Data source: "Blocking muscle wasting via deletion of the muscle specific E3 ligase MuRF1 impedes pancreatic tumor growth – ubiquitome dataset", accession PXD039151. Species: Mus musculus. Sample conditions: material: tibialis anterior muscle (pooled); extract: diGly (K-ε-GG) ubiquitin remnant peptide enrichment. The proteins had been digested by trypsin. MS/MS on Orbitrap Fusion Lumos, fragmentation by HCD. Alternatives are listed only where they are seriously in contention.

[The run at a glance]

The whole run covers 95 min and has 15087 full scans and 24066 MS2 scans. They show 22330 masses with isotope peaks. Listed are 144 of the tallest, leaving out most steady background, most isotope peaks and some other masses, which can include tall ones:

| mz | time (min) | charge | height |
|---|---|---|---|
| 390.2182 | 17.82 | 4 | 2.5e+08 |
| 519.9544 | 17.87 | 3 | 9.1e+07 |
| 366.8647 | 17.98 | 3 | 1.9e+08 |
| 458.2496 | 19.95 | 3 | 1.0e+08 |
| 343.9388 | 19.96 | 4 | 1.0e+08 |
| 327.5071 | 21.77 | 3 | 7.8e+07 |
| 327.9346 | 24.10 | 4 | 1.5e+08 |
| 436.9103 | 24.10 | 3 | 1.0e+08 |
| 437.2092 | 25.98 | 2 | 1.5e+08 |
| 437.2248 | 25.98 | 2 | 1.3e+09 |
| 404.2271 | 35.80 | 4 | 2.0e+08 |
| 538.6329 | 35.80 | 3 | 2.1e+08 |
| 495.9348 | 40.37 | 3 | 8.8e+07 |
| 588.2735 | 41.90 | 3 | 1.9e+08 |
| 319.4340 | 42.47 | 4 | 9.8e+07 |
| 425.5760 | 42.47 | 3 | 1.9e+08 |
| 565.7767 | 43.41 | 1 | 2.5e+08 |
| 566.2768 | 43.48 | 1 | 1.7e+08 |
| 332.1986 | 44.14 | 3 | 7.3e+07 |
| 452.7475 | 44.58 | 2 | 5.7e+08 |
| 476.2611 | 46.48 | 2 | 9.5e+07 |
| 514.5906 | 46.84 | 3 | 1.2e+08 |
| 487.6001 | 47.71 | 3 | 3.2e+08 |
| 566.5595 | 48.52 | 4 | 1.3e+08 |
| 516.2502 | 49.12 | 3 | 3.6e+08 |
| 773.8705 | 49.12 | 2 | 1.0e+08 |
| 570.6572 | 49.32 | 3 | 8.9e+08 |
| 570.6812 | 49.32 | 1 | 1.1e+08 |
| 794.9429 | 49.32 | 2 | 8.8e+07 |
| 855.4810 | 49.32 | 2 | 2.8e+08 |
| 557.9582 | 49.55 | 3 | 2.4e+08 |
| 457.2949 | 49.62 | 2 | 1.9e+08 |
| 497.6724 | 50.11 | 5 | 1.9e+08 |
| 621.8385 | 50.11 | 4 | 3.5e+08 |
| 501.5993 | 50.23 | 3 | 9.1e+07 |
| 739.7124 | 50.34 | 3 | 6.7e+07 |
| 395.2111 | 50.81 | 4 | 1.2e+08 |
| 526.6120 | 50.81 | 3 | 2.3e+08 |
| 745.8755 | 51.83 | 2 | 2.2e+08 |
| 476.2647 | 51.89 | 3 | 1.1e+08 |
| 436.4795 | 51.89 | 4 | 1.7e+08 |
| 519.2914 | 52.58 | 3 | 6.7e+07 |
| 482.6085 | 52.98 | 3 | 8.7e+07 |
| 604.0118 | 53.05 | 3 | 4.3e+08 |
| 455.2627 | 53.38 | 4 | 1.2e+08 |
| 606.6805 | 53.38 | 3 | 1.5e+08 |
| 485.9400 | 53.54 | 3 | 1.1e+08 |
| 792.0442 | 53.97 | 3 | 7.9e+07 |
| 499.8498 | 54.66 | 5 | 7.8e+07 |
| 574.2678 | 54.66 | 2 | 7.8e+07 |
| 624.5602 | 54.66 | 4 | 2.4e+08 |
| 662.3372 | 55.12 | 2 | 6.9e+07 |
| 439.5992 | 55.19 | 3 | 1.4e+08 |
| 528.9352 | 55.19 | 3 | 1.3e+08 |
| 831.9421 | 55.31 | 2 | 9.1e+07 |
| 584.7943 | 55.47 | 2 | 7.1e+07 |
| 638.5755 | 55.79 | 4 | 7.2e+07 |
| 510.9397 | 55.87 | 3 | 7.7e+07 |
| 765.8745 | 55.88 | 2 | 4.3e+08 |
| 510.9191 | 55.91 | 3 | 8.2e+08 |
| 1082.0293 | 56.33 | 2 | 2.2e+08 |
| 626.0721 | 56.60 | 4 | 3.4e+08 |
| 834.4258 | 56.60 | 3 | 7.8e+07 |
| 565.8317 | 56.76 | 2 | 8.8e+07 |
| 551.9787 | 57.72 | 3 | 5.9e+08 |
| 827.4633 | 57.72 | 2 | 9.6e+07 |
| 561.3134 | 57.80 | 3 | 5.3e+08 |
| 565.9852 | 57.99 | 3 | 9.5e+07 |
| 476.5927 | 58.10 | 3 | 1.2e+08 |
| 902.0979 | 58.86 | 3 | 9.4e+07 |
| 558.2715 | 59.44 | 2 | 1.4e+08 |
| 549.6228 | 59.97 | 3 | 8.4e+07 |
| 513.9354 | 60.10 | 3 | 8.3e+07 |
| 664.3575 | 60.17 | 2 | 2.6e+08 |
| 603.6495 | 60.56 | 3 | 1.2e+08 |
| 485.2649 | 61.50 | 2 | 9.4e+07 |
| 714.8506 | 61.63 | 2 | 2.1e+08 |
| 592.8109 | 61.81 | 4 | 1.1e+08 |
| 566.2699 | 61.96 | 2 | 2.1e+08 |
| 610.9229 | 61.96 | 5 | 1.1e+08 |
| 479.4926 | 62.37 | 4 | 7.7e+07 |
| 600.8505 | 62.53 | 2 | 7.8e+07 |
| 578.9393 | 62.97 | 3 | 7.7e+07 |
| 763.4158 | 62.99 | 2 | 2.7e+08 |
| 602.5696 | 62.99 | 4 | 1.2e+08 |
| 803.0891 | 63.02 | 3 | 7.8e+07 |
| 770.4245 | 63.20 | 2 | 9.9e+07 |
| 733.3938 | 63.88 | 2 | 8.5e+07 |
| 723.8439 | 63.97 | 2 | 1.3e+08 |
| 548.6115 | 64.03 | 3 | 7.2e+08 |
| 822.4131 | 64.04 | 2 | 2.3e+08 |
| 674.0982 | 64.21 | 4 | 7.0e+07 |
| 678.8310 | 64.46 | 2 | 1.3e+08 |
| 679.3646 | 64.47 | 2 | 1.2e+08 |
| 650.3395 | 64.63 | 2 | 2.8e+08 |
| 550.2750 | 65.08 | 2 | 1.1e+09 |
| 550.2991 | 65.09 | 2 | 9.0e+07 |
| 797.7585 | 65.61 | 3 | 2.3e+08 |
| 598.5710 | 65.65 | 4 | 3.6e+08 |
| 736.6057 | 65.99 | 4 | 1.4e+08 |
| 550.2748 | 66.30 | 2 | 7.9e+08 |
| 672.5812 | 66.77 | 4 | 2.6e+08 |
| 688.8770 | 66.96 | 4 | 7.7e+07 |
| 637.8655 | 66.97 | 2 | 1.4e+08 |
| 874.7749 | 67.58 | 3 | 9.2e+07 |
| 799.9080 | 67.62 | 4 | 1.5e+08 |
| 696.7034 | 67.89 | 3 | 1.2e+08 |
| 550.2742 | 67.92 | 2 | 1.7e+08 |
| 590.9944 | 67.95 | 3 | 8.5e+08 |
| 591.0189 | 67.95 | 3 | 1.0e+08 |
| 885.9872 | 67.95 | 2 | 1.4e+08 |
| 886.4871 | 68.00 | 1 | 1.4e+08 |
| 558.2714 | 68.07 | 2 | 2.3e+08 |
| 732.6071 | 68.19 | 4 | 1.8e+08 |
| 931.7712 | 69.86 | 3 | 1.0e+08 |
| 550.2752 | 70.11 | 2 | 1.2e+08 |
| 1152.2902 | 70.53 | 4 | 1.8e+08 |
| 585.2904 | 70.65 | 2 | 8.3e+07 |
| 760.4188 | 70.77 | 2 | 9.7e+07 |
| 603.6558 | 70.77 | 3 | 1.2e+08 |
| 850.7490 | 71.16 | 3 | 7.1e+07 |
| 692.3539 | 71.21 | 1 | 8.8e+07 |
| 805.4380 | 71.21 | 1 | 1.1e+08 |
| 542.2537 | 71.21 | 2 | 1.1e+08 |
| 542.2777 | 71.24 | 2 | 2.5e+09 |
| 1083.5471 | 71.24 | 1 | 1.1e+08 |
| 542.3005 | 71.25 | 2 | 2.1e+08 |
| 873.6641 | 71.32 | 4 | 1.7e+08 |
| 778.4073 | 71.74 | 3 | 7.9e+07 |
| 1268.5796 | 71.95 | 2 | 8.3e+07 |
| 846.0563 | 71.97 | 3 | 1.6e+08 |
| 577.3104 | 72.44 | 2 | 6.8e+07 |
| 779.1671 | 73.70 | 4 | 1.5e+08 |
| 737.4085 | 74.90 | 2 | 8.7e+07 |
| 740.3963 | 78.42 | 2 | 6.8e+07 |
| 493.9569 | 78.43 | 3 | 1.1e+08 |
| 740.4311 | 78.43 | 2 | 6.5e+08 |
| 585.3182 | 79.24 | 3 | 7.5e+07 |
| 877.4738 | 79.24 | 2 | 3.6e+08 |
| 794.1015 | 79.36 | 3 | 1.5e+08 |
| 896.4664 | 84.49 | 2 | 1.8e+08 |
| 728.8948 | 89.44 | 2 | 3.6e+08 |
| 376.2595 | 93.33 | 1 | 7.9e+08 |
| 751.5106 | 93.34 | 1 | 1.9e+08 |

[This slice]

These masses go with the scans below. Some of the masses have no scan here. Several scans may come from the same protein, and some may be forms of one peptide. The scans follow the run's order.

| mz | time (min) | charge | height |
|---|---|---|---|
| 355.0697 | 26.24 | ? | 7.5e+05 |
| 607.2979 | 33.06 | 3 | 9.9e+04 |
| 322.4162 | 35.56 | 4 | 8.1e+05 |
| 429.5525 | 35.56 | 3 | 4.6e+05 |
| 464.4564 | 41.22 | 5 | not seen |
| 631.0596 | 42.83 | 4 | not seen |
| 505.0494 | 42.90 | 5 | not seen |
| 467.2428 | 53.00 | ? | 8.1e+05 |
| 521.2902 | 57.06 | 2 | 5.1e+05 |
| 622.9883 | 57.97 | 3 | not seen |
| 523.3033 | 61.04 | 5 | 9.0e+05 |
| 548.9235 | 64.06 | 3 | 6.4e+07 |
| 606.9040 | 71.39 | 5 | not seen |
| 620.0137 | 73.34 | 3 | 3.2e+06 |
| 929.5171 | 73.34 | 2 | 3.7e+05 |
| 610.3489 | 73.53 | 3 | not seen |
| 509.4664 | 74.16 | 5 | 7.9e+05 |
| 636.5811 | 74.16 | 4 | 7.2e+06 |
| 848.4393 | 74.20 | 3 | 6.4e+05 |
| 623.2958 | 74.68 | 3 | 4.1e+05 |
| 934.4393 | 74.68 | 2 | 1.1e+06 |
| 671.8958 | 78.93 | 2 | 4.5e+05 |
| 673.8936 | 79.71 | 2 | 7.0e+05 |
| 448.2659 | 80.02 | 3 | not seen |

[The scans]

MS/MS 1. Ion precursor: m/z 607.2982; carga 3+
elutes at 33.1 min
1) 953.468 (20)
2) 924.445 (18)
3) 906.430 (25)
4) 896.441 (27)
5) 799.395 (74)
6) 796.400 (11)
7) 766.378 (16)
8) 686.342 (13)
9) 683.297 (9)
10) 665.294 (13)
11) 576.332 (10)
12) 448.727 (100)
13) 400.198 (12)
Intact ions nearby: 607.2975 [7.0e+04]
Suggested sequence: not identified

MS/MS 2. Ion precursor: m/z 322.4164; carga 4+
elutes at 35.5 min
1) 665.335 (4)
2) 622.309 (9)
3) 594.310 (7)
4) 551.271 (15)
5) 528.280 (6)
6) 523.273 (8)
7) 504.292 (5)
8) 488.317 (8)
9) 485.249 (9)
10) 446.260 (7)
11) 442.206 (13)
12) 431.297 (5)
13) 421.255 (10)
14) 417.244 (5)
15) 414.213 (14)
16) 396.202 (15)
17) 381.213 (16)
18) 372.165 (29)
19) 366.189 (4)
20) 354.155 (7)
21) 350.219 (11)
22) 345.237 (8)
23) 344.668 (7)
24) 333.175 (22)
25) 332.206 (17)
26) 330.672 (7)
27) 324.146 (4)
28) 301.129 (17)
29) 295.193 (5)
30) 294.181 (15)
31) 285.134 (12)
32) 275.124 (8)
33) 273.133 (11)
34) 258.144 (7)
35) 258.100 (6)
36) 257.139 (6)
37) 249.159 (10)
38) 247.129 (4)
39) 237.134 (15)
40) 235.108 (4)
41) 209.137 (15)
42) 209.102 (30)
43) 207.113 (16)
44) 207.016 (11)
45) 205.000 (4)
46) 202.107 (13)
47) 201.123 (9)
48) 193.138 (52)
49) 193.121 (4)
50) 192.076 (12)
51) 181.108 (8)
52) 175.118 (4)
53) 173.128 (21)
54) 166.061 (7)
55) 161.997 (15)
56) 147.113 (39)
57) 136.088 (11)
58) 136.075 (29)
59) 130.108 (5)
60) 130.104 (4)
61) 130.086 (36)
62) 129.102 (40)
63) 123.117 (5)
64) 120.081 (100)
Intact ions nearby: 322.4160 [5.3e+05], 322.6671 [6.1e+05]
Suggested sequence: AHYLHHFSFK (99%)
From: GPI-linked NAD(P)(+)--arginine ADP-ribosyltransferase 1 (Art1, Q60935)
Peak labels:
147.113,y(1)
294.181,y(2)
381.213,y(3)
528.280,y(4)
665.335,y(5)
333.175,y(5)++
209.102,b(2)
372.165,b(3)
485.249,b(4)
622.309,b(5)
129.102,y(1)-H2O
130.086,y(1)-NH3
354.155,b(3)-H2O
181.108,a(2)
594.310,a(5)
207.113,internal FS-CO
235.108,internal FS
247.129,internal HH-CO
257.139,internal HF-CO
273.133,internal HY-CO
275.124,internal HH
285.134,internal HF
301.129,internal HY
414.213,internal HYL
551.271,internal HYLH
120.081,Imm-F
136.075,Imm-Y
130.104,y(1)-H2O 13C

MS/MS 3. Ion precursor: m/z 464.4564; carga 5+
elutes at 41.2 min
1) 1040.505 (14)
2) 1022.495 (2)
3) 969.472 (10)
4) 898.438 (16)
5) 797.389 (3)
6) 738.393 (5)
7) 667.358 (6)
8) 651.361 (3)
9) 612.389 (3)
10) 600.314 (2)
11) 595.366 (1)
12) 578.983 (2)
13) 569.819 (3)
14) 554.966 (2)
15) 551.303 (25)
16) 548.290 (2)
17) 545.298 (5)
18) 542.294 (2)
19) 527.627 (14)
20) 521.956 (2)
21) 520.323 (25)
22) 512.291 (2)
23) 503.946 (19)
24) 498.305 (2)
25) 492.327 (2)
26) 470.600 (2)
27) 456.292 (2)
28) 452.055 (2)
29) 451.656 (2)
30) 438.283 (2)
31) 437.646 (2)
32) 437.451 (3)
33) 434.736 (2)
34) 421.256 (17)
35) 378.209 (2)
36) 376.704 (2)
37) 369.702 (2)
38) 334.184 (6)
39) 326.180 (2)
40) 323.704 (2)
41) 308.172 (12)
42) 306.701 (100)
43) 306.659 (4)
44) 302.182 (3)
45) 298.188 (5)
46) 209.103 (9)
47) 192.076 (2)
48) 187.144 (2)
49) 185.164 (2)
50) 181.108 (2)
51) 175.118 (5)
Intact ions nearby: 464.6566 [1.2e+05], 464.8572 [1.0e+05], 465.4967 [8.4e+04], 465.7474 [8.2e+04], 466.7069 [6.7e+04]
Suggested sequence: AHVIVM[+15.9949]AATNRPNSIDPALRR (99%)
From: Transitional endoplasmic reticulum ATPase (Vcp, Q01853)
Peak labels:
175.118,y(1)
612.389,y(5)
306.701,y(5)++
569.819,y(10)++
503.946,y(13)+++
527.627,y(14)+++
551.303,y(15)+++
600.314,y(16)+++
209.103,b(2)
308.172,b(3)
421.256,b(4)
520.323,b(5)
667.358,b(6)
334.184,b(6)++
738.393,b(7)
369.702,b(7)++
595.366,y(5)-NH3
298.188,y(5)-NH3++
512.291,y(9)-H2O++
181.108,a(2)
492.327,a(5)
451.656,parent-CH4SO^5
438.283,internal PALR

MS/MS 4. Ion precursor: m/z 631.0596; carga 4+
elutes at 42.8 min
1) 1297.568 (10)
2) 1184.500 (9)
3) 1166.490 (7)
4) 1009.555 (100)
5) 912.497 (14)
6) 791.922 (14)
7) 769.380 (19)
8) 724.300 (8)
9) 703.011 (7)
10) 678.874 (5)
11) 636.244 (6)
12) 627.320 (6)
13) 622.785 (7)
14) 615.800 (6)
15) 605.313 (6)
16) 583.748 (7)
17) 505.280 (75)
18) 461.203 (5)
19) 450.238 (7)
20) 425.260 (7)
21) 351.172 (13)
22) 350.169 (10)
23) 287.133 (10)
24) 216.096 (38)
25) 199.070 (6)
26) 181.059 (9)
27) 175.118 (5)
Suggested sequence: SQAQDSGHQPEFSLPGSTK[+114.0429]HLR (90%)
From: Myomegalin (Pde4dip, Q80YT7)
Peak labels:
175.118,y(1)
425.260,y(3)
912.497,y(7)
1009.555,y(8)
505.280,y(8)++
678.874,y(11)++
791.922,y(13)++
703.011,y(18)+++
769.380,y(20)+++
216.096,b(2)
287.133,b(3)
199.070,b(2)-NH3
461.203,internal PEFS

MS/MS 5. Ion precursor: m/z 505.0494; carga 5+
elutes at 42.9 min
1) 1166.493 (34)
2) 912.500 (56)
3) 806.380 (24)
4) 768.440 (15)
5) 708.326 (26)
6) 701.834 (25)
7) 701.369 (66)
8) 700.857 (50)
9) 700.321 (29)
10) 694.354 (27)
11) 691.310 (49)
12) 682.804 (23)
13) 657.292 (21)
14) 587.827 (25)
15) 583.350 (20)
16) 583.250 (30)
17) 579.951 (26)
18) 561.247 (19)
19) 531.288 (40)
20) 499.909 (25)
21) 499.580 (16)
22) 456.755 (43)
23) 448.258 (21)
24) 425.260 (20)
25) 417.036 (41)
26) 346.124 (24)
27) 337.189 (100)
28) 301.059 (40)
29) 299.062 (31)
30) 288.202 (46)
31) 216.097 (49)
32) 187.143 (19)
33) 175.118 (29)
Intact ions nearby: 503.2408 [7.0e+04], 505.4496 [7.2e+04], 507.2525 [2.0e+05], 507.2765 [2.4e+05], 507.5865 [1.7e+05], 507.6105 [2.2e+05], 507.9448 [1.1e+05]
Same neutral mass as scan 4, at another charge and at about the same time. The peaks in common include scan 4's b(2), y(1), y(3) and y(7).
Suggested sequence: SQAQDSGHQPEFSLPGSTK[+114.0429]HLR (90%)
From: Myomegalin (Pde4dip, Q80YT7)
Peak labels:
175.118,y(1)
288.202,y(2)
425.260,y(3)
768.440,y(5)
912.500,y(7)
456.755,y(7)++
337.189,y(8)+++
216.097,b(2)
583.250,b(11)++

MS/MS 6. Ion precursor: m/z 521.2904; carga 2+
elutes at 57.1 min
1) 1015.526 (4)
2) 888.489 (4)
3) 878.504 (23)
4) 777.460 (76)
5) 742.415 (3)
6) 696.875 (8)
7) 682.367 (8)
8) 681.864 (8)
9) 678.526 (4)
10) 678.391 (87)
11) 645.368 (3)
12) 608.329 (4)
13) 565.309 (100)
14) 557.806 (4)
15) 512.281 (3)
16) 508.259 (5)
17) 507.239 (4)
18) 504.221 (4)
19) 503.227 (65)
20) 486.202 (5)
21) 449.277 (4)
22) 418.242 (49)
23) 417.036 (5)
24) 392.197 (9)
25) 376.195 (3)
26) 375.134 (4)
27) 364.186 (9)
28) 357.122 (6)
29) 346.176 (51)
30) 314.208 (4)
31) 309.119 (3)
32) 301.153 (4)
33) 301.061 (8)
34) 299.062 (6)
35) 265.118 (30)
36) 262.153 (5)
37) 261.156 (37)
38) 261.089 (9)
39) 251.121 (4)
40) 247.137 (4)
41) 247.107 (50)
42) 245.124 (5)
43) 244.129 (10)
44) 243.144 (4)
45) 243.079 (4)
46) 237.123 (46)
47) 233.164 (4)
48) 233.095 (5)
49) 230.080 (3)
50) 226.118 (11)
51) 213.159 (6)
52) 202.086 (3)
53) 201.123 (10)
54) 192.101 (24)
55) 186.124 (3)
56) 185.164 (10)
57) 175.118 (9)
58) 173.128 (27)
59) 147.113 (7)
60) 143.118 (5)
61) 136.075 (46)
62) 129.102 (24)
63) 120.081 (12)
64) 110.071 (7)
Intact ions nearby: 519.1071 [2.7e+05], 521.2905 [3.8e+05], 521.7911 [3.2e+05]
Suggested sequence: YTVLFGVSR (99%)
From: Citrate synthase, mitochondrial (Cs, Q9CZU6)
Peak labels:
175.118,y(1)
262.153,y(2)
418.242,y(4)
565.309,y(5)
678.391,y(6)
777.460,y(7)
878.504,y(8)
265.118,b(2)
364.186,b(3)
245.124,y(2)-NH3
247.107,b(2)-H2O
346.176,b(3)-H2O
237.123,a(2)
512.281,parent-H2O++
173.128,internal TV-CO
185.164,internal VL-CO
201.123,internal TV
213.159,internal VL
226.118,internal GVS-H2O
244.129,internal GVS
314.208,internal TVL
120.081,Imm-F
136.075,Imm-Y

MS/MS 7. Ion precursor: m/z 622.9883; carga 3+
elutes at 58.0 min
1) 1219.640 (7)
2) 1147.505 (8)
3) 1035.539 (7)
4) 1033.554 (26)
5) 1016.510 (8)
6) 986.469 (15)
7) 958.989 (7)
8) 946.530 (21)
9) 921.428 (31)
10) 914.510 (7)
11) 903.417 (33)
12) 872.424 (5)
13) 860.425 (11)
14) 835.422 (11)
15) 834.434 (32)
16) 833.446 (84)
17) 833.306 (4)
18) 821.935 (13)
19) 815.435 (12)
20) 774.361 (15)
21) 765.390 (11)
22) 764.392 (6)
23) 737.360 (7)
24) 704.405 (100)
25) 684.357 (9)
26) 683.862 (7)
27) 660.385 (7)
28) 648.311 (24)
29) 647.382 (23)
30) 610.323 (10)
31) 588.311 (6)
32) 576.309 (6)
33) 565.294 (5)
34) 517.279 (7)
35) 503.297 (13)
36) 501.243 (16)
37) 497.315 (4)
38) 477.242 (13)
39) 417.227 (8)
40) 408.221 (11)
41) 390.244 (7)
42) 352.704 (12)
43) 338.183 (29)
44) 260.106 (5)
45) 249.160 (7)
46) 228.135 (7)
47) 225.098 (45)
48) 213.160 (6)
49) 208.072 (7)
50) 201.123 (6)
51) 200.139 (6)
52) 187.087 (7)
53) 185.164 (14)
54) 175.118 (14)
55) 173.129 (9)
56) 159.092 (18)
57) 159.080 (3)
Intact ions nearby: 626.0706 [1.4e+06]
Suggested sequence: SHIYFWSLEGGSLSKR (99%)
From: Echinoderm microtubule-associated protein-like 2 (Eml2, Q7TNG5)
Peak labels:
175.118,y(1)
390.244,y(3)
647.382,y(6)
704.405,y(7)
352.704,y(7)++
833.446,y(8)
417.227,y(8)++
946.530,y(9)
1033.554,y(10)
517.279,y(10)++
1219.640,y(11)
610.323,y(11)++
683.862,y(12)++
765.390,y(13)++
821.935,y(14)++
225.098,b(2)
338.183,b(3)
501.243,b(4)
648.311,b(5)
921.428,b(7)
815.435,y(8)-H2O
408.221,y(8)-H2O++
903.417,b(7)-H2O
1016.510,b(8)-H2O
173.129,internal SL-CO
201.123,internal SL
159.092,Imm-W

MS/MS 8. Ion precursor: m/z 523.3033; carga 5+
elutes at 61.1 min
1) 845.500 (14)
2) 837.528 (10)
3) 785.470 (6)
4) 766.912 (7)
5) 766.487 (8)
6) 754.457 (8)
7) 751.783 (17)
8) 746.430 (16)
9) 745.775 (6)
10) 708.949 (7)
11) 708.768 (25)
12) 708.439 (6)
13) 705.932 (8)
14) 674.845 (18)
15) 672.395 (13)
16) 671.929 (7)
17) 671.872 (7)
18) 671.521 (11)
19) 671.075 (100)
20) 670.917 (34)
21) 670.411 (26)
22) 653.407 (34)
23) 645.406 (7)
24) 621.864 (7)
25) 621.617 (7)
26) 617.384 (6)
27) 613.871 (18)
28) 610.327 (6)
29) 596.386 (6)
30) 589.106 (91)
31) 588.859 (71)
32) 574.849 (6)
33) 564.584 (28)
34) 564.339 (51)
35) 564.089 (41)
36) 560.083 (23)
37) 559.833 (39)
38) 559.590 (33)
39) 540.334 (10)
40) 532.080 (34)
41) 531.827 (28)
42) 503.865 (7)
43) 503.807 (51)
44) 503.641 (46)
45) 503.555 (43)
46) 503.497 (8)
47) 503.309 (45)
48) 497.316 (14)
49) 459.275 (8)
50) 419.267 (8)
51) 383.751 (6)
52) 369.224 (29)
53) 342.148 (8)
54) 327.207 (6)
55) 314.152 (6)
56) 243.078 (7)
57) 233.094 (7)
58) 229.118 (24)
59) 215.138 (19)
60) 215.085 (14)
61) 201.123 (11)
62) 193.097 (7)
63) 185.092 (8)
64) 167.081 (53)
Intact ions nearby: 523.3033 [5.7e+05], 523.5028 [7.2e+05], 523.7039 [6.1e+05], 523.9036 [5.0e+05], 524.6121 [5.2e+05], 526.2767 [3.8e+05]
Suggested sequence: EMVELPLRHPALFK[+114.0429]AIGVKPPR (99%)
From: Transitional endoplasmic reticulum ATPase (Vcp, Q01853)
Peak labels:
369.224,y(3)
497.316,y(4)
596.386,y(5)
653.407,y(6)
327.207,y(6)++
766.487,y(7)
383.751,y(7)++
837.528,y(8)
419.267,y(8)++
540.334,y(9)++
613.871,y(10)++
670.411,y(11)++
705.932,y(12)++
754.457,y(13)++
503.309,y(13)+++
671.075,y(17)+++
708.768,y(18)+++
751.783,y(19)+++
531.827,y(9)-NH3++
243.078,b(2)-H2O
342.148,b(3)-H2O
233.094,a(2)
672.395,internal PLRHPA
503.641,y(13)+++ 13C
670.917,y(11)++ 13C

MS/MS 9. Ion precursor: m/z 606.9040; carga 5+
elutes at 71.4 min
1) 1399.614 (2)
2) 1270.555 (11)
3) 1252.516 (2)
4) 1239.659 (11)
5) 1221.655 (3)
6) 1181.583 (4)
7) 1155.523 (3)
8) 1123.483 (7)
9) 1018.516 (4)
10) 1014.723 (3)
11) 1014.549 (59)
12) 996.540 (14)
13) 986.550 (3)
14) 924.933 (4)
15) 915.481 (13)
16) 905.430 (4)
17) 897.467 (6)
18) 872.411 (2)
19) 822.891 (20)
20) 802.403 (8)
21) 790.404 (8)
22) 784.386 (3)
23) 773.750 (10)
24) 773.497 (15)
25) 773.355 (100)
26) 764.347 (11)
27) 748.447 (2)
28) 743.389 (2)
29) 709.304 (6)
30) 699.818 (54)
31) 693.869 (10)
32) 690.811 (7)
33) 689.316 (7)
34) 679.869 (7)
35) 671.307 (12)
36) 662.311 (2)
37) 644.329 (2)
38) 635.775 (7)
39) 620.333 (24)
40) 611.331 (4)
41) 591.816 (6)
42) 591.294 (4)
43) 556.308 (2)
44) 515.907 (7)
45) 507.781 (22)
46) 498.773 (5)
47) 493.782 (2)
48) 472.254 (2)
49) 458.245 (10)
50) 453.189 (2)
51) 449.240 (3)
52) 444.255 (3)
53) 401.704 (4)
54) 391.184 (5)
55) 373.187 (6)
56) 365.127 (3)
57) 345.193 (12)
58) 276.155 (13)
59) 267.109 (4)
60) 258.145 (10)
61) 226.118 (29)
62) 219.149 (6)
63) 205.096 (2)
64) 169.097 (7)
Suggested sequence: EHWVHILVPAGFVFGC[+57.0215]YLDRKDDEK (99%)
From: NADH dehydrogenase [ubiquinone] 1 beta subcomplex subunit 1 (Ndufb1, P0DN34)
Peak labels:
276.155,y(2)
391.184,y(3)
790.404,y(6)
905.430,y(7)
1018.516,y(8)
1181.583,y(9)
591.294,y(9)++
671.307,y(10)++
699.818,y(11)++
773.355,y(12)++
515.907,y(12)+++
822.891,y(13)++
924.933,y(15)++
267.109,b(2)
453.189,b(3)
689.316,b(5)
802.403,b(6)
401.704,b(6)++
915.481,b(7)
458.245,b(7)++
1014.549,b(8)
507.781,b(8)++
556.308,b(9)++
591.816,b(10)++
1239.659,b(11)
620.333,b(11)++
693.869,b(12)++
258.145,y(2)-H2O
662.311,y(10)-H2O++
690.811,y(11)-H2O++
764.347,y(12)-H2O++
784.386,b(6)-H2O
897.467,b(7)-H2O
449.240,b(7)-H2O++
996.540,b(8)-H2O
498.773,b(8)-H2O++
1221.655,b(11)-H2O
611.331,b(11)-H2O++
986.550,a(8)
169.097,internal PA
205.096,internal GF
226.118,internal PAG
365.127,internal FGC[+57.0215]
373.187,internal PAGF
472.254,internal PAGFV

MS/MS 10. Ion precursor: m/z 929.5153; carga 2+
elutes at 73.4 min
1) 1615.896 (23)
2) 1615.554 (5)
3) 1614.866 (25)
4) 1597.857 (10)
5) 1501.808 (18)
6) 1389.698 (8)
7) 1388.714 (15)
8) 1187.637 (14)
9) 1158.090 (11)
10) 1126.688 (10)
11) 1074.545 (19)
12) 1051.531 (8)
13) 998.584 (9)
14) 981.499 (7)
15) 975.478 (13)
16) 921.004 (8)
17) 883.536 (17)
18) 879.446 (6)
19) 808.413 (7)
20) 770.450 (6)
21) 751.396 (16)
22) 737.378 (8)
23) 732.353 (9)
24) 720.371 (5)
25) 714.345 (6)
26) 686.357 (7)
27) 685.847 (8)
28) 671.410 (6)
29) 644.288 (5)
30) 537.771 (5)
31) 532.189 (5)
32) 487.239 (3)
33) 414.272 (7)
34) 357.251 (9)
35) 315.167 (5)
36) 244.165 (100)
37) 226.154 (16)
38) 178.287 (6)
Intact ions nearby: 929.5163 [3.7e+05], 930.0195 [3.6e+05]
Suggested sequence: ASASSTNLKDVLSNLIPK (90%)
From: Citrate synthase, mitochondrial (Cs, Q9CZU6)
Peak labels:
244.165,y(2)
357.251,y(3)
671.410,y(6)
998.584,y(9)
1126.688,y(10)
732.353,b(8)
975.478,b(10)
1074.545,b(11)
537.771,b(11)++
1187.637,b(12)
1388.714,b(14)
1501.808,b(15)
751.396,b(15)++
1614.866,b(16)
226.154,y(2)-H2O
714.345,b(8)-H2O
685.847,b(14)-H2O++
1597.857,b(16)-NH3
921.004,parent-NH3++
315.167,internal LSN

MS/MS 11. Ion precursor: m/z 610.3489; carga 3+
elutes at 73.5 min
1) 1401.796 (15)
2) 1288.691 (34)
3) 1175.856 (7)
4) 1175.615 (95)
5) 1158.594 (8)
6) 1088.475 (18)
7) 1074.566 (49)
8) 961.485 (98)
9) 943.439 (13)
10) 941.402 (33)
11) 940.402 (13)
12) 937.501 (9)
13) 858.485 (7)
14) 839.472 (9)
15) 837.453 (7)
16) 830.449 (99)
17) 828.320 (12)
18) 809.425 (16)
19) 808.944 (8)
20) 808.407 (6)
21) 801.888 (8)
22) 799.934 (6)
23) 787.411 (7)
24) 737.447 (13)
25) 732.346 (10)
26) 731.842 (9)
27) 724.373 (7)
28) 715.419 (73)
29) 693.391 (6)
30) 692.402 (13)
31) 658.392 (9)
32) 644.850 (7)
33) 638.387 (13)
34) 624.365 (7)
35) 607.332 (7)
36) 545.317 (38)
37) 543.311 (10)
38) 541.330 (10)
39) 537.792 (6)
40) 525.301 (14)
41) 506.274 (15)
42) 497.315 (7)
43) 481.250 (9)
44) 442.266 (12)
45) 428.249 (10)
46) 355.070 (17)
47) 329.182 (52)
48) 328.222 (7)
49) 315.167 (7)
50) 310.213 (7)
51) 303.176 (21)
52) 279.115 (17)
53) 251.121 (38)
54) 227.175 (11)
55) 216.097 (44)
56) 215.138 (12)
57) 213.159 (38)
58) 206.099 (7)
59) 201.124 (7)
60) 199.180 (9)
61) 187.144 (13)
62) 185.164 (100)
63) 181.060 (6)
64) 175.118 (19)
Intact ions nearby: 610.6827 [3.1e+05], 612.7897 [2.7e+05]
Suggested sequence: IVSQLLTLMDGLK[+114.0429]QR (99%)
From: Transitional endoplasmic reticulum ATPase (Vcp, Q01853)
Peak labels:
175.118,y(1)
303.176,y(2)
545.317,y(3)
658.392,y(4)
715.419,y(5)
830.449,y(6)
961.485,y(7)
481.250,y(7)++
1074.566,y(8)
537.792,y(8)++
1175.615,y(9)
1288.691,y(10)
644.850,y(10)++
1401.796,y(11)
808.944,y(13)++
858.485,y(14)++
213.159,b(2)
428.249,b(4)
541.330,b(5)
1158.594,y(9)-NH3
692.402,y(11)-H2O++
799.934,y(13)-H2O++
737.447,b(7)-H2O
185.164,a(2)
187.144,internal LT-CO
199.180,internal LL-CO
215.138,internal LT
216.097,internal SQ
227.175,internal LL
310.213,internal LLT-H2O
315.167,internal VSQ
328.222,internal LLT
329.182,internal SQL
442.266,internal SQLL

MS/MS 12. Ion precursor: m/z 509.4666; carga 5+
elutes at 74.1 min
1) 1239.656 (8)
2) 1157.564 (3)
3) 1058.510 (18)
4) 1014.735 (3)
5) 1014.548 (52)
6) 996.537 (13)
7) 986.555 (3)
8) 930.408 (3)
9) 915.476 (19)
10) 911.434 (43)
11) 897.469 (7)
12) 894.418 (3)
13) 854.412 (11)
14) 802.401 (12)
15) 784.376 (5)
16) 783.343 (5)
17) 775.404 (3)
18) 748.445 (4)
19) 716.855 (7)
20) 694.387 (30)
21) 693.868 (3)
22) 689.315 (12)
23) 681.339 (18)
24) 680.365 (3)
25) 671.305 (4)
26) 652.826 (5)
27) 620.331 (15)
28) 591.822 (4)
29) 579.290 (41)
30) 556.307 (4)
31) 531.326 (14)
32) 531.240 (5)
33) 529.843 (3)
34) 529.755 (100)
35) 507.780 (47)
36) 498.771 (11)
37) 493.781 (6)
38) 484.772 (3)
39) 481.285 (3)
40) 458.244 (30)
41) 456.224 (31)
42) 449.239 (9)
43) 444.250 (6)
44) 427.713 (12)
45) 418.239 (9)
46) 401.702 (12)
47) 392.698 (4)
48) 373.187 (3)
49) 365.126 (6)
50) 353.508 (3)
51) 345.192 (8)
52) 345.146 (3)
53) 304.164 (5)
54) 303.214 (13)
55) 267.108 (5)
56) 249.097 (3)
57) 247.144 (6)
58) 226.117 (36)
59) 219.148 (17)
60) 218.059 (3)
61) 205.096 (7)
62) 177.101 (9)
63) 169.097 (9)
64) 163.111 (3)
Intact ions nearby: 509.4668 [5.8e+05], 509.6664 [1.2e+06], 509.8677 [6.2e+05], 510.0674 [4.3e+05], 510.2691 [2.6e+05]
Compared with scan 9, this peptide measures about 487.19 Da lighter. The peaks in common include that scan's b(7)++, b(8), b(8)++, b(9)++, b(10)++, b(11), b(11)++ and b(12)++. Moved by the same mass, divided by the ion's charge: scan 9's y(6) to 303.214 (y(2) here), y(7) to 418.239 (y(3) here), y(8) to 531.326 (y(4) here), y(9) to 694.387 (y(5) here), y(10)++ to 427.713 (y(6)++ here).
Suggested sequence: EHWVHILVPAGFVFGC[+57.0215]YLDRK (99%)
From: NADH dehydrogenase [ubiquinone] 1 beta subcomplex subunit 1 (Ndufb1, P0DN34)
Peak labels:
303.214,y(2)
418.239,y(3)
531.326,y(4)
694.387,y(5)
854.412,y(6)
427.713,y(6)++
911.434,y(7)
456.224,y(7)++
1058.510,y(8)
529.755,y(8)++
353.508,y(8)+++
1157.564,y(9)
579.290,y(9)++
652.826,y(10)++
681.339,y(11)++
716.855,y(12)++
996.537,y(17)++
267.108,b(2)
689.315,b(5)
802.401,b(6)
401.702,b(6)++
915.476,b(7)
458.244,b(7)++
1014.548,b(8)
507.780,b(8)++
556.307,b(9)++
591.822,b(10)++
1239.656,b(11)
620.331,b(11)++
693.868,b(12)++
894.418,y(7)-NH3
249.097,b(2)-H2O
671.305,b(5)-H2O
784.376,b(6)-H2O
392.698,b(6)-H2O++
897.469,b(7)-H2O
449.239,b(7)-H2O++
498.771,b(8)-H2O++
986.555,a(8)
169.097,internal PA
177.101,internal GF-CO
205.096,internal GF
218.059,internal GC[+57.0215]
219.148,internal FV-CO
226.117,internal PAG
247.144,internal FV
304.164,internal GFV
365.126,internal FGC[+57.0215]
373.187,internal PAGF

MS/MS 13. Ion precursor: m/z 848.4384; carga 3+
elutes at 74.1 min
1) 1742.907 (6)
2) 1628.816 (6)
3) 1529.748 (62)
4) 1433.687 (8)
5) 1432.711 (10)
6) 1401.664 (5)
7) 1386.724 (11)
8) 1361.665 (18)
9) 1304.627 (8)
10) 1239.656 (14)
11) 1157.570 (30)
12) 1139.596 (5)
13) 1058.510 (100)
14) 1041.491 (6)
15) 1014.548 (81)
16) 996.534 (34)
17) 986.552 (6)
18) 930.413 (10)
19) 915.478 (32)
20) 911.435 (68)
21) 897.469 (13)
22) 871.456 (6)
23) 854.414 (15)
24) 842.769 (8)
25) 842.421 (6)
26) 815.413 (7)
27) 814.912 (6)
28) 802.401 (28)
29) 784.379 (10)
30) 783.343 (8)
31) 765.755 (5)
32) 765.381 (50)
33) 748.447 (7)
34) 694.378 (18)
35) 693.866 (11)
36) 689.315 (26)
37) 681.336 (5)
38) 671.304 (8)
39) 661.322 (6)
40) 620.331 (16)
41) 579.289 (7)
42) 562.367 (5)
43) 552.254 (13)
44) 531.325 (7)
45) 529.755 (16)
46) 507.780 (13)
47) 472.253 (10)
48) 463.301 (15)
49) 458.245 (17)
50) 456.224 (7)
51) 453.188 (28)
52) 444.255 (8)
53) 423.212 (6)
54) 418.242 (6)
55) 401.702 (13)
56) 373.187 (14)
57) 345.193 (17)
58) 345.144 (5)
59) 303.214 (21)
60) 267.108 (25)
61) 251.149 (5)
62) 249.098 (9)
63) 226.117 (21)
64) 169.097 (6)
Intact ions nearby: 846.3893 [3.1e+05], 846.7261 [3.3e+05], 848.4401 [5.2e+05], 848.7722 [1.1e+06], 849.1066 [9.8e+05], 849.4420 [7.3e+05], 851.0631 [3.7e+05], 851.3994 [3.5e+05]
Same neutral mass as scan 12, at another charge and at about the same time. The peaks in common include that scan's y(7), y(7)++, y(8), y(8)++, y(9), y(9)++, y(11)++ and y(17)++.
Suggested sequence: EHWVHILVPAGFVFGC[+57.0215]YLDRK (99%)
From: NADH dehydrogenase [ubiquinone] 1 beta subcomplex subunit 1 (Ndufb1, P0DN34)
Peak labels:
303.214,y(2)
418.242,y(3)
531.325,y(4)
694.378,y(5)
854.414,y(6)
911.435,y(7)
456.224,y(7)++
1058.510,y(8)
529.755,y(8)++
1157.570,y(9)
579.289,y(9)++
1304.627,y(10)
1361.665,y(11)
681.336,y(11)++
1432.711,y(12)
1529.748,y(13)
765.381,y(13)++
1628.816,y(14)
814.912,y(14)++
871.456,y(15)++
996.534,y(17)++
267.108,b(2)
453.188,b(3)
552.254,b(4)
689.315,b(5)
802.401,b(6)
401.702,b(6)++
915.478,b(7)
458.245,b(7)++
1014.548,b(8)
507.780,b(8)++
1239.656,b(11)
620.331,b(11)++
1386.724,b(12)
693.866,b(12)++
1041.491,y(8)-NH3
249.098,b(2)-H2O
671.304,b(5)-H2O
784.379,b(6)-H2O
897.469,b(7)-H2O
661.322,a(5)
986.552,a(8)
842.421,parent-H2O+++
842.769,parent-NH3+++
169.097,internal PA
226.117,internal PAG
251.149,internal HI
373.187,internal PAGF
423.212,internal HWV
463.301,internal VHIL
472.253,internal PAGFV
815.413,y(14)++ 13C

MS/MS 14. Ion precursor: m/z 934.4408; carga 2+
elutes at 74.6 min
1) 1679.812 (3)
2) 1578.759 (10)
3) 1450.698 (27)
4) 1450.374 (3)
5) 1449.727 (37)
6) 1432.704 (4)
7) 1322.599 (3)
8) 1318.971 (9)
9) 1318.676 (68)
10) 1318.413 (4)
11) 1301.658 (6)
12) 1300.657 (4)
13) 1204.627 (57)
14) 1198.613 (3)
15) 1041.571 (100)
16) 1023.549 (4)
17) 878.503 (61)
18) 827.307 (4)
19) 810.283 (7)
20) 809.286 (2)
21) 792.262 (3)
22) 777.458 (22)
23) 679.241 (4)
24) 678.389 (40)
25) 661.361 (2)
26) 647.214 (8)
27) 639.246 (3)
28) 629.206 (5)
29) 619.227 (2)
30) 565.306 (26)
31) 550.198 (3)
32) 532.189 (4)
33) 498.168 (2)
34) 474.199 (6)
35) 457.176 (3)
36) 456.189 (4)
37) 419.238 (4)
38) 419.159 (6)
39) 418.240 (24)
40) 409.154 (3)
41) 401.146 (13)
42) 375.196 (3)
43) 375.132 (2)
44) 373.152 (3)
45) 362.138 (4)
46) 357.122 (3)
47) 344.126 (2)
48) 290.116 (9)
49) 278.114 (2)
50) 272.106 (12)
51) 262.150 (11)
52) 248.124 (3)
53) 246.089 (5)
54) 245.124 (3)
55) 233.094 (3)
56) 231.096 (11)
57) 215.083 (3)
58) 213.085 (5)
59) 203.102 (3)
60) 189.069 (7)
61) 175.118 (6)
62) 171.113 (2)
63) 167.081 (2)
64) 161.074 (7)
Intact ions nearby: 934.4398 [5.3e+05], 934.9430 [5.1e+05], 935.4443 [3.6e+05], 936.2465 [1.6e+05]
Against scan 6, this peptide measures about 826.30 Da heavier. The peaks in common include scan 6's y(1), y(2), y(4), y(5), y(6), y(7) and y(8).
Suggested sequence: GMTEMNYYTVLFGVSR (99%)
From: Citrate synthase, mitochondrial (Cs, Q9CZU6)
Peak labels:
175.118,y(1)
262.150,y(2)
418.240,y(4)
565.306,y(5)
678.389,y(6)
777.458,y(7)
878.503,y(8)
1041.571,y(9)
1204.627,y(10)
1318.676,y(11)
1449.727,y(12)
1578.759,y(13)
1679.812,y(14)
189.069,b(2)
290.116,b(3)
419.159,b(4)
550.198,b(5)
827.307,b(7)
245.124,y(2)-NH3
661.361,y(6)-NH3
1023.549,y(9)-H2O
1300.657,y(11)-H2O
1301.658,y(11)-NH3
1432.704,y(12)-NH3
272.106,b(3)-H2O
401.146,b(4)-H2O
532.189,b(5)-H2O
647.214,b(6)-NH3
809.286,b(7)-H2O
810.283,b(7)-NH3
161.074,a(2)
203.102,internal TE-CO
213.085,internal TE-H2O
215.083,internal MT-H2O
231.096,internal TE
233.094,internal MT
246.089,internal MN
278.114,internal NY
344.126,internal MTE-H2O
357.122,internal EMN-H2O
362.138,internal MTE
375.132,internal EMN
409.154,internal MNY

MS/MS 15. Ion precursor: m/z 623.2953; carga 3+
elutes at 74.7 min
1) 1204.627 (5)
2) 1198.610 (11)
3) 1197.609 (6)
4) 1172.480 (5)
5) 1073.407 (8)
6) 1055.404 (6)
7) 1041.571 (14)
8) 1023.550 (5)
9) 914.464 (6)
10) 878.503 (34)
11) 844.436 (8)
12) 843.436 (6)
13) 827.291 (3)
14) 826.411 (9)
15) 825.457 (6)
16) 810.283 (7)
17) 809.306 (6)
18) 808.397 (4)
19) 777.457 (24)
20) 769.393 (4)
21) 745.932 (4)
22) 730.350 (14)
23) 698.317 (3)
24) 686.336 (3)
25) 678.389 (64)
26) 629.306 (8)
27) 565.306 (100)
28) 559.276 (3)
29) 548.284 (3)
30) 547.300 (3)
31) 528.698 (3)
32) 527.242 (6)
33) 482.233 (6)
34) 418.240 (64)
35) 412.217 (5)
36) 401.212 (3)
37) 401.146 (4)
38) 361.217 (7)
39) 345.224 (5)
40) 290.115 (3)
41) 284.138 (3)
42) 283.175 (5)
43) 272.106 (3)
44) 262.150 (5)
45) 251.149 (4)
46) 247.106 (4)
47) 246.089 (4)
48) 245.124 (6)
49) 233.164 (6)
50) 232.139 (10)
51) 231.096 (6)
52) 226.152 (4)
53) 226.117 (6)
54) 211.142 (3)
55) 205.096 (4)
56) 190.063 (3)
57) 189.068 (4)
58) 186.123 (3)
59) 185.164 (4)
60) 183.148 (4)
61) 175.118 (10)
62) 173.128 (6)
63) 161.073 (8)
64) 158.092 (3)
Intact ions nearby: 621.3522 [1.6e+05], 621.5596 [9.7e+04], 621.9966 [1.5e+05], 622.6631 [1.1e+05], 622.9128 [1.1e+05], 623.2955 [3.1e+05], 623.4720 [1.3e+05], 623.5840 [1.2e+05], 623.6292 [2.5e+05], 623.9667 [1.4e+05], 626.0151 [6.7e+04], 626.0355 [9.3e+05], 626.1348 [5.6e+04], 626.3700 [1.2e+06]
Same neutral mass as scan 14, in a different charge state and at about the same time. Shared peaks include that scan's y(2), y(4), y(5), y(6), y(7), y(8), y(9) and y(10).
Suggested sequence: GMTEMNYYTVLFGVSR (99%)
From: Citrate synthase, mitochondrial (Cs, Q9CZU6)
Peak labels:
175.118,y(1)
262.150,y(2)
361.217,y(3)
418.240,y(4)
565.306,y(5)
678.389,y(6)
777.457,y(7)
878.503,y(8)
1041.571,y(9)
1204.627,y(10)
189.068,b(2)
290.115,b(3)
158.092,y(1)-NH3
245.124,y(2)-NH3
401.212,y(4)-NH3
547.300,y(5)-H2O
548.284,y(5)-NH3
1023.550,y(9)-H2O
272.106,b(3)-H2O
401.146,b(4)-H2O
1073.407,b(9)-H2O
161.073,a(2)
205.096,internal FG
231.096,internal TE
246.089,internal MN

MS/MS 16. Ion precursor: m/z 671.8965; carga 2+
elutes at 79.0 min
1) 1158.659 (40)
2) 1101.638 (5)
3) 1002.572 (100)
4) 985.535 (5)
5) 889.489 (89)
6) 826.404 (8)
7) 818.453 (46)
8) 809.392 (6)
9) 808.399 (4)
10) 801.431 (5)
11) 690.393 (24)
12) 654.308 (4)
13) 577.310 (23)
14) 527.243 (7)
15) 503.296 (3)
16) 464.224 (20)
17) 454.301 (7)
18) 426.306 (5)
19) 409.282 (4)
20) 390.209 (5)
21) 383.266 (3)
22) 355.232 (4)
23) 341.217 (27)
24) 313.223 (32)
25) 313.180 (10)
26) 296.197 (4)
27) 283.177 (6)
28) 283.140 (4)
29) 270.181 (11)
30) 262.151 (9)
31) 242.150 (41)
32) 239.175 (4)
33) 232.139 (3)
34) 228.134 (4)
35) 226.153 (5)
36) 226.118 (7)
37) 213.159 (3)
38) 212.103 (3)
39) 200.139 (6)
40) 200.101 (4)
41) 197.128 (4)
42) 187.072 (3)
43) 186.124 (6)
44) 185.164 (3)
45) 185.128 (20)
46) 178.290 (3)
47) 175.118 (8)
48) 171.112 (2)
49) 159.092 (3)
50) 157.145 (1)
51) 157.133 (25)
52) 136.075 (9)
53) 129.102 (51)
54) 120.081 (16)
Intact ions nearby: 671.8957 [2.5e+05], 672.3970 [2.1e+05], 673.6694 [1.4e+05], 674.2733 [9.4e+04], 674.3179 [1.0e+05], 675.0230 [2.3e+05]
Suggested sequence: ALGVLSQLIWSR (99%)
From: a variant or close relative of Citrate synthase, mitochondrial (Cs, Q9CZU6)
Peak labels:
175.118,y(1)
262.151,y(2)
889.489,y(7)
1002.572,y(8)
1101.638,y(9)
1158.659,y(10)
185.128,b(2)
242.150,b(3)
341.217,b(4)
454.301,b(5)
985.535,y(8)-NH3
157.133,a(2)
313.223,a(4)
426.306,a(5)
171.112,internal LG
185.164,internal VL-CO
213.159,internal VL
270.181,internal LGV
355.232,internal QLI
383.266,internal LGVL
159.092,Imm-W

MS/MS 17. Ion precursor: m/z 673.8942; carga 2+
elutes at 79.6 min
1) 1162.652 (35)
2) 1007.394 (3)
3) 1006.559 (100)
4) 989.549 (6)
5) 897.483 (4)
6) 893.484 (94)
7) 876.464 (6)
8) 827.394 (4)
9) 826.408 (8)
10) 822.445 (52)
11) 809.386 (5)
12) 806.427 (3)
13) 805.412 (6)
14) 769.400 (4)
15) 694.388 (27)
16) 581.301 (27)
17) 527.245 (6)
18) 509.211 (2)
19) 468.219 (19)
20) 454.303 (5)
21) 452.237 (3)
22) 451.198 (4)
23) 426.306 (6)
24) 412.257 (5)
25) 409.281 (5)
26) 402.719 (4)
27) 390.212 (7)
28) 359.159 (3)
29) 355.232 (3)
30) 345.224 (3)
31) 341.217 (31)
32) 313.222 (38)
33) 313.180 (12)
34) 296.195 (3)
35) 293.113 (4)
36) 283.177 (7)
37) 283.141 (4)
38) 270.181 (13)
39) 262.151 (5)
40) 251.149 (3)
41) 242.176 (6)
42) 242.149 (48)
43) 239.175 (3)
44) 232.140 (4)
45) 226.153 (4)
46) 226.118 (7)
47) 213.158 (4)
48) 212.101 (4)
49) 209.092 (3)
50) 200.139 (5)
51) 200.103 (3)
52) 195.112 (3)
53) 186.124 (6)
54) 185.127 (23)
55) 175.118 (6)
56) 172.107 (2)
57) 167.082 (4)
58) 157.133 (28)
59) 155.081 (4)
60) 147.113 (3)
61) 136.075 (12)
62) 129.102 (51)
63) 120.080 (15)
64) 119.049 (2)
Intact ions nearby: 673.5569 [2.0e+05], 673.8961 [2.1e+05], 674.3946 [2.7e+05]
Relative to scan 16, this peptide measures about 4.00 Da heavier. Shared peaks include that scan's b(2), b(3), b(4), b(5), y(1) and y(2). Moved by the same mass: that scan's y(7) to 893.484, y(8) to 1006.559, y(10) to 1162.652.
Suggested sequence: ALGVLSQLIW[+3.9949]SR (85%)
From: a variant or close relative of Citrate synthase, mitochondrial (Cs, Q9CZU6)
Peak labels:
175.118,y(1)
262.151,y(2)
893.484,y(7)
1006.559,y(8)
1162.652,y(10)
185.127,b(2)
242.149,b(3)
341.217,b(4)
454.303,b(5)
876.464,y(7)-NH3
989.549,y(8)-NH3
157.133,a(2)
313.222,a(4)
426.306,a(5)
213.158,internal VL
270.181,internal LGV
355.232,internal QLI

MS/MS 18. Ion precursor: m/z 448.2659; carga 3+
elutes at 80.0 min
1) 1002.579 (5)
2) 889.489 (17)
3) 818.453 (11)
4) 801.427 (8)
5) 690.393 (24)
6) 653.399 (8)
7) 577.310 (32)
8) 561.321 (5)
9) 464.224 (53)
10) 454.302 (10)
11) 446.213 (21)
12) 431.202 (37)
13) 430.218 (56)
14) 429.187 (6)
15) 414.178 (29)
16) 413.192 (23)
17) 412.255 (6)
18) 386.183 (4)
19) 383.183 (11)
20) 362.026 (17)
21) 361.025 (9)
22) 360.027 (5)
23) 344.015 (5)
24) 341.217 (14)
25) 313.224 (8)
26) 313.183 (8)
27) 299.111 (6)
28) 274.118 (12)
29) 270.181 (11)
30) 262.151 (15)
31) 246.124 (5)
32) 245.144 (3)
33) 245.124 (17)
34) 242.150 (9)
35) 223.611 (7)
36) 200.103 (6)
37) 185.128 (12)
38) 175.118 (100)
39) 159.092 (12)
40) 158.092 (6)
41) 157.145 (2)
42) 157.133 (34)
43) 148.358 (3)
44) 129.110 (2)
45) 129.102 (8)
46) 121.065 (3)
Same neutral mass as scan 16, at another charge. Shared peaks include scan 16's b(2), b(3), b(4), b(5), y(1), y(2), y(7) and y(8).
Suggested sequence: ALGVLSQLIWSR (99%)
From: a variant or close relative of Citrate synthase, mitochondrial (Cs, Q9CZU6)
Peak labels:
175.118,y(1)
262.151,y(2)
561.321,y(4)
889.489,y(7)
1002.579,y(8)
185.128,b(2)
242.150,b(3)
341.217,b(4)
454.302,b(5)
158.092,y(1)-NH3
245.124,y(2)-NH3
430.218,y(3)-H2O
431.202,y(3)-NH3
157.133,a(2)
313.224,a(4)
246.124,internal WS-CO
270.181,internal LGV
274.118,internal WS
159.092,Imm-W

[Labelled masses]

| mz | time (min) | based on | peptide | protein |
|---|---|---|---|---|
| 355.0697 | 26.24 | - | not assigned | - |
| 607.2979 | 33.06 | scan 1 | not assigned | - |
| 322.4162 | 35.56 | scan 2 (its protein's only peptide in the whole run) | AHYLHHFSFK | Art1 (rests on one peptide) |
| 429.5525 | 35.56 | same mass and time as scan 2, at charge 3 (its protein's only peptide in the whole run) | AHYLHHFSFK | Art1 (rests on one peptide) |
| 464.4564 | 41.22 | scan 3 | AHVIVM[+15.9949]AATNRPNSIDPALRR | Vcp |
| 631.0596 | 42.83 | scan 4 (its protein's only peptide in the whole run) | SQAQDSGHQPEFSLPGSTK[+114.0429]HLR | Pde4dip (rests on one peptide) |
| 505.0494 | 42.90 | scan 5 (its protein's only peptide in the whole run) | SQAQDSGHQPEFSLPGSTK[+114.0429]HLR | Pde4dip (rests on one peptide) |
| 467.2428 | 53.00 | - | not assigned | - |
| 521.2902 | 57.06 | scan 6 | YTVLFGVSR | Cs |
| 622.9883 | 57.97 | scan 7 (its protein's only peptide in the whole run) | SHIYFWSLEGGSLSKR | Eml2 (rests on one peptide) |
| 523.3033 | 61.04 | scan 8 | EMVELPLRHPALFK[+114.0429]AIGVKPPR | Vcp |
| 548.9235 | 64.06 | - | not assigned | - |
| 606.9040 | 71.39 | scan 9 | EHWVHILVPAGFVFGC[+57.0215]YLDRKDDEK | Ndufb1 |
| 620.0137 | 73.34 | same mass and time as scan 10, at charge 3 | ASASSTNLKDVLSNLIPK | Cs |
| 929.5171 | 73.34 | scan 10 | ASASSTNLKDVLSNLIPK | Cs |
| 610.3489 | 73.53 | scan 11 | IVSQLLTLMDGLK[+114.0429]QR | Vcp |
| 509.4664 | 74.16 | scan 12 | EHWVHILVPAGFVFGC[+57.0215]YLDRK | Ndufb1 |
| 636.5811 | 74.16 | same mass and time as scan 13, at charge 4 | EHWVHILVPAGFVFGC[+57.0215]YLDRK | Ndufb1 |
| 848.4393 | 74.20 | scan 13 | EHWVHILVPAGFVFGC[+57.0215]YLDRK | Ndufb1 |
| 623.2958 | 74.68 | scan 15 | GMTEMNYYTVLFGVSR | Cs |
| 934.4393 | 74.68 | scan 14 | GMTEMNYYTVLFGVSR | Cs |
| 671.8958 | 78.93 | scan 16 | ALGVLSQLIWSR | a variant or close relative of Cs |
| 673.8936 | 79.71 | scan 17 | ALGVLSQLIW[+3.9949]SR | a variant or close relative of Cs |
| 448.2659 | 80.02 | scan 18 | ALGVLSQLIWSR | a variant or close relative of Cs |

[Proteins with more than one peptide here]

- Scans 3, 8 and 11: 3 peptides of Transitional endoplasmic reticulum ATPase (Vcp, Q01853). These scans cover residues 218-239 and 324-359 of its 806 residues.
- Scans 6, 10, 14, 15, 16, 17 and 18: 4 peptides of Citrate synthase, mitochondrial (Cs, Q9CZU6) or of its close relatives.
- Scans 9, 12 and 13: 2 peptides of NADH dehydrogenase [ubiquinone] 1 beta subcomplex subunit 1 (Ndufb1, P0DN34). These scans cover residues 9-33 of its 57 residues.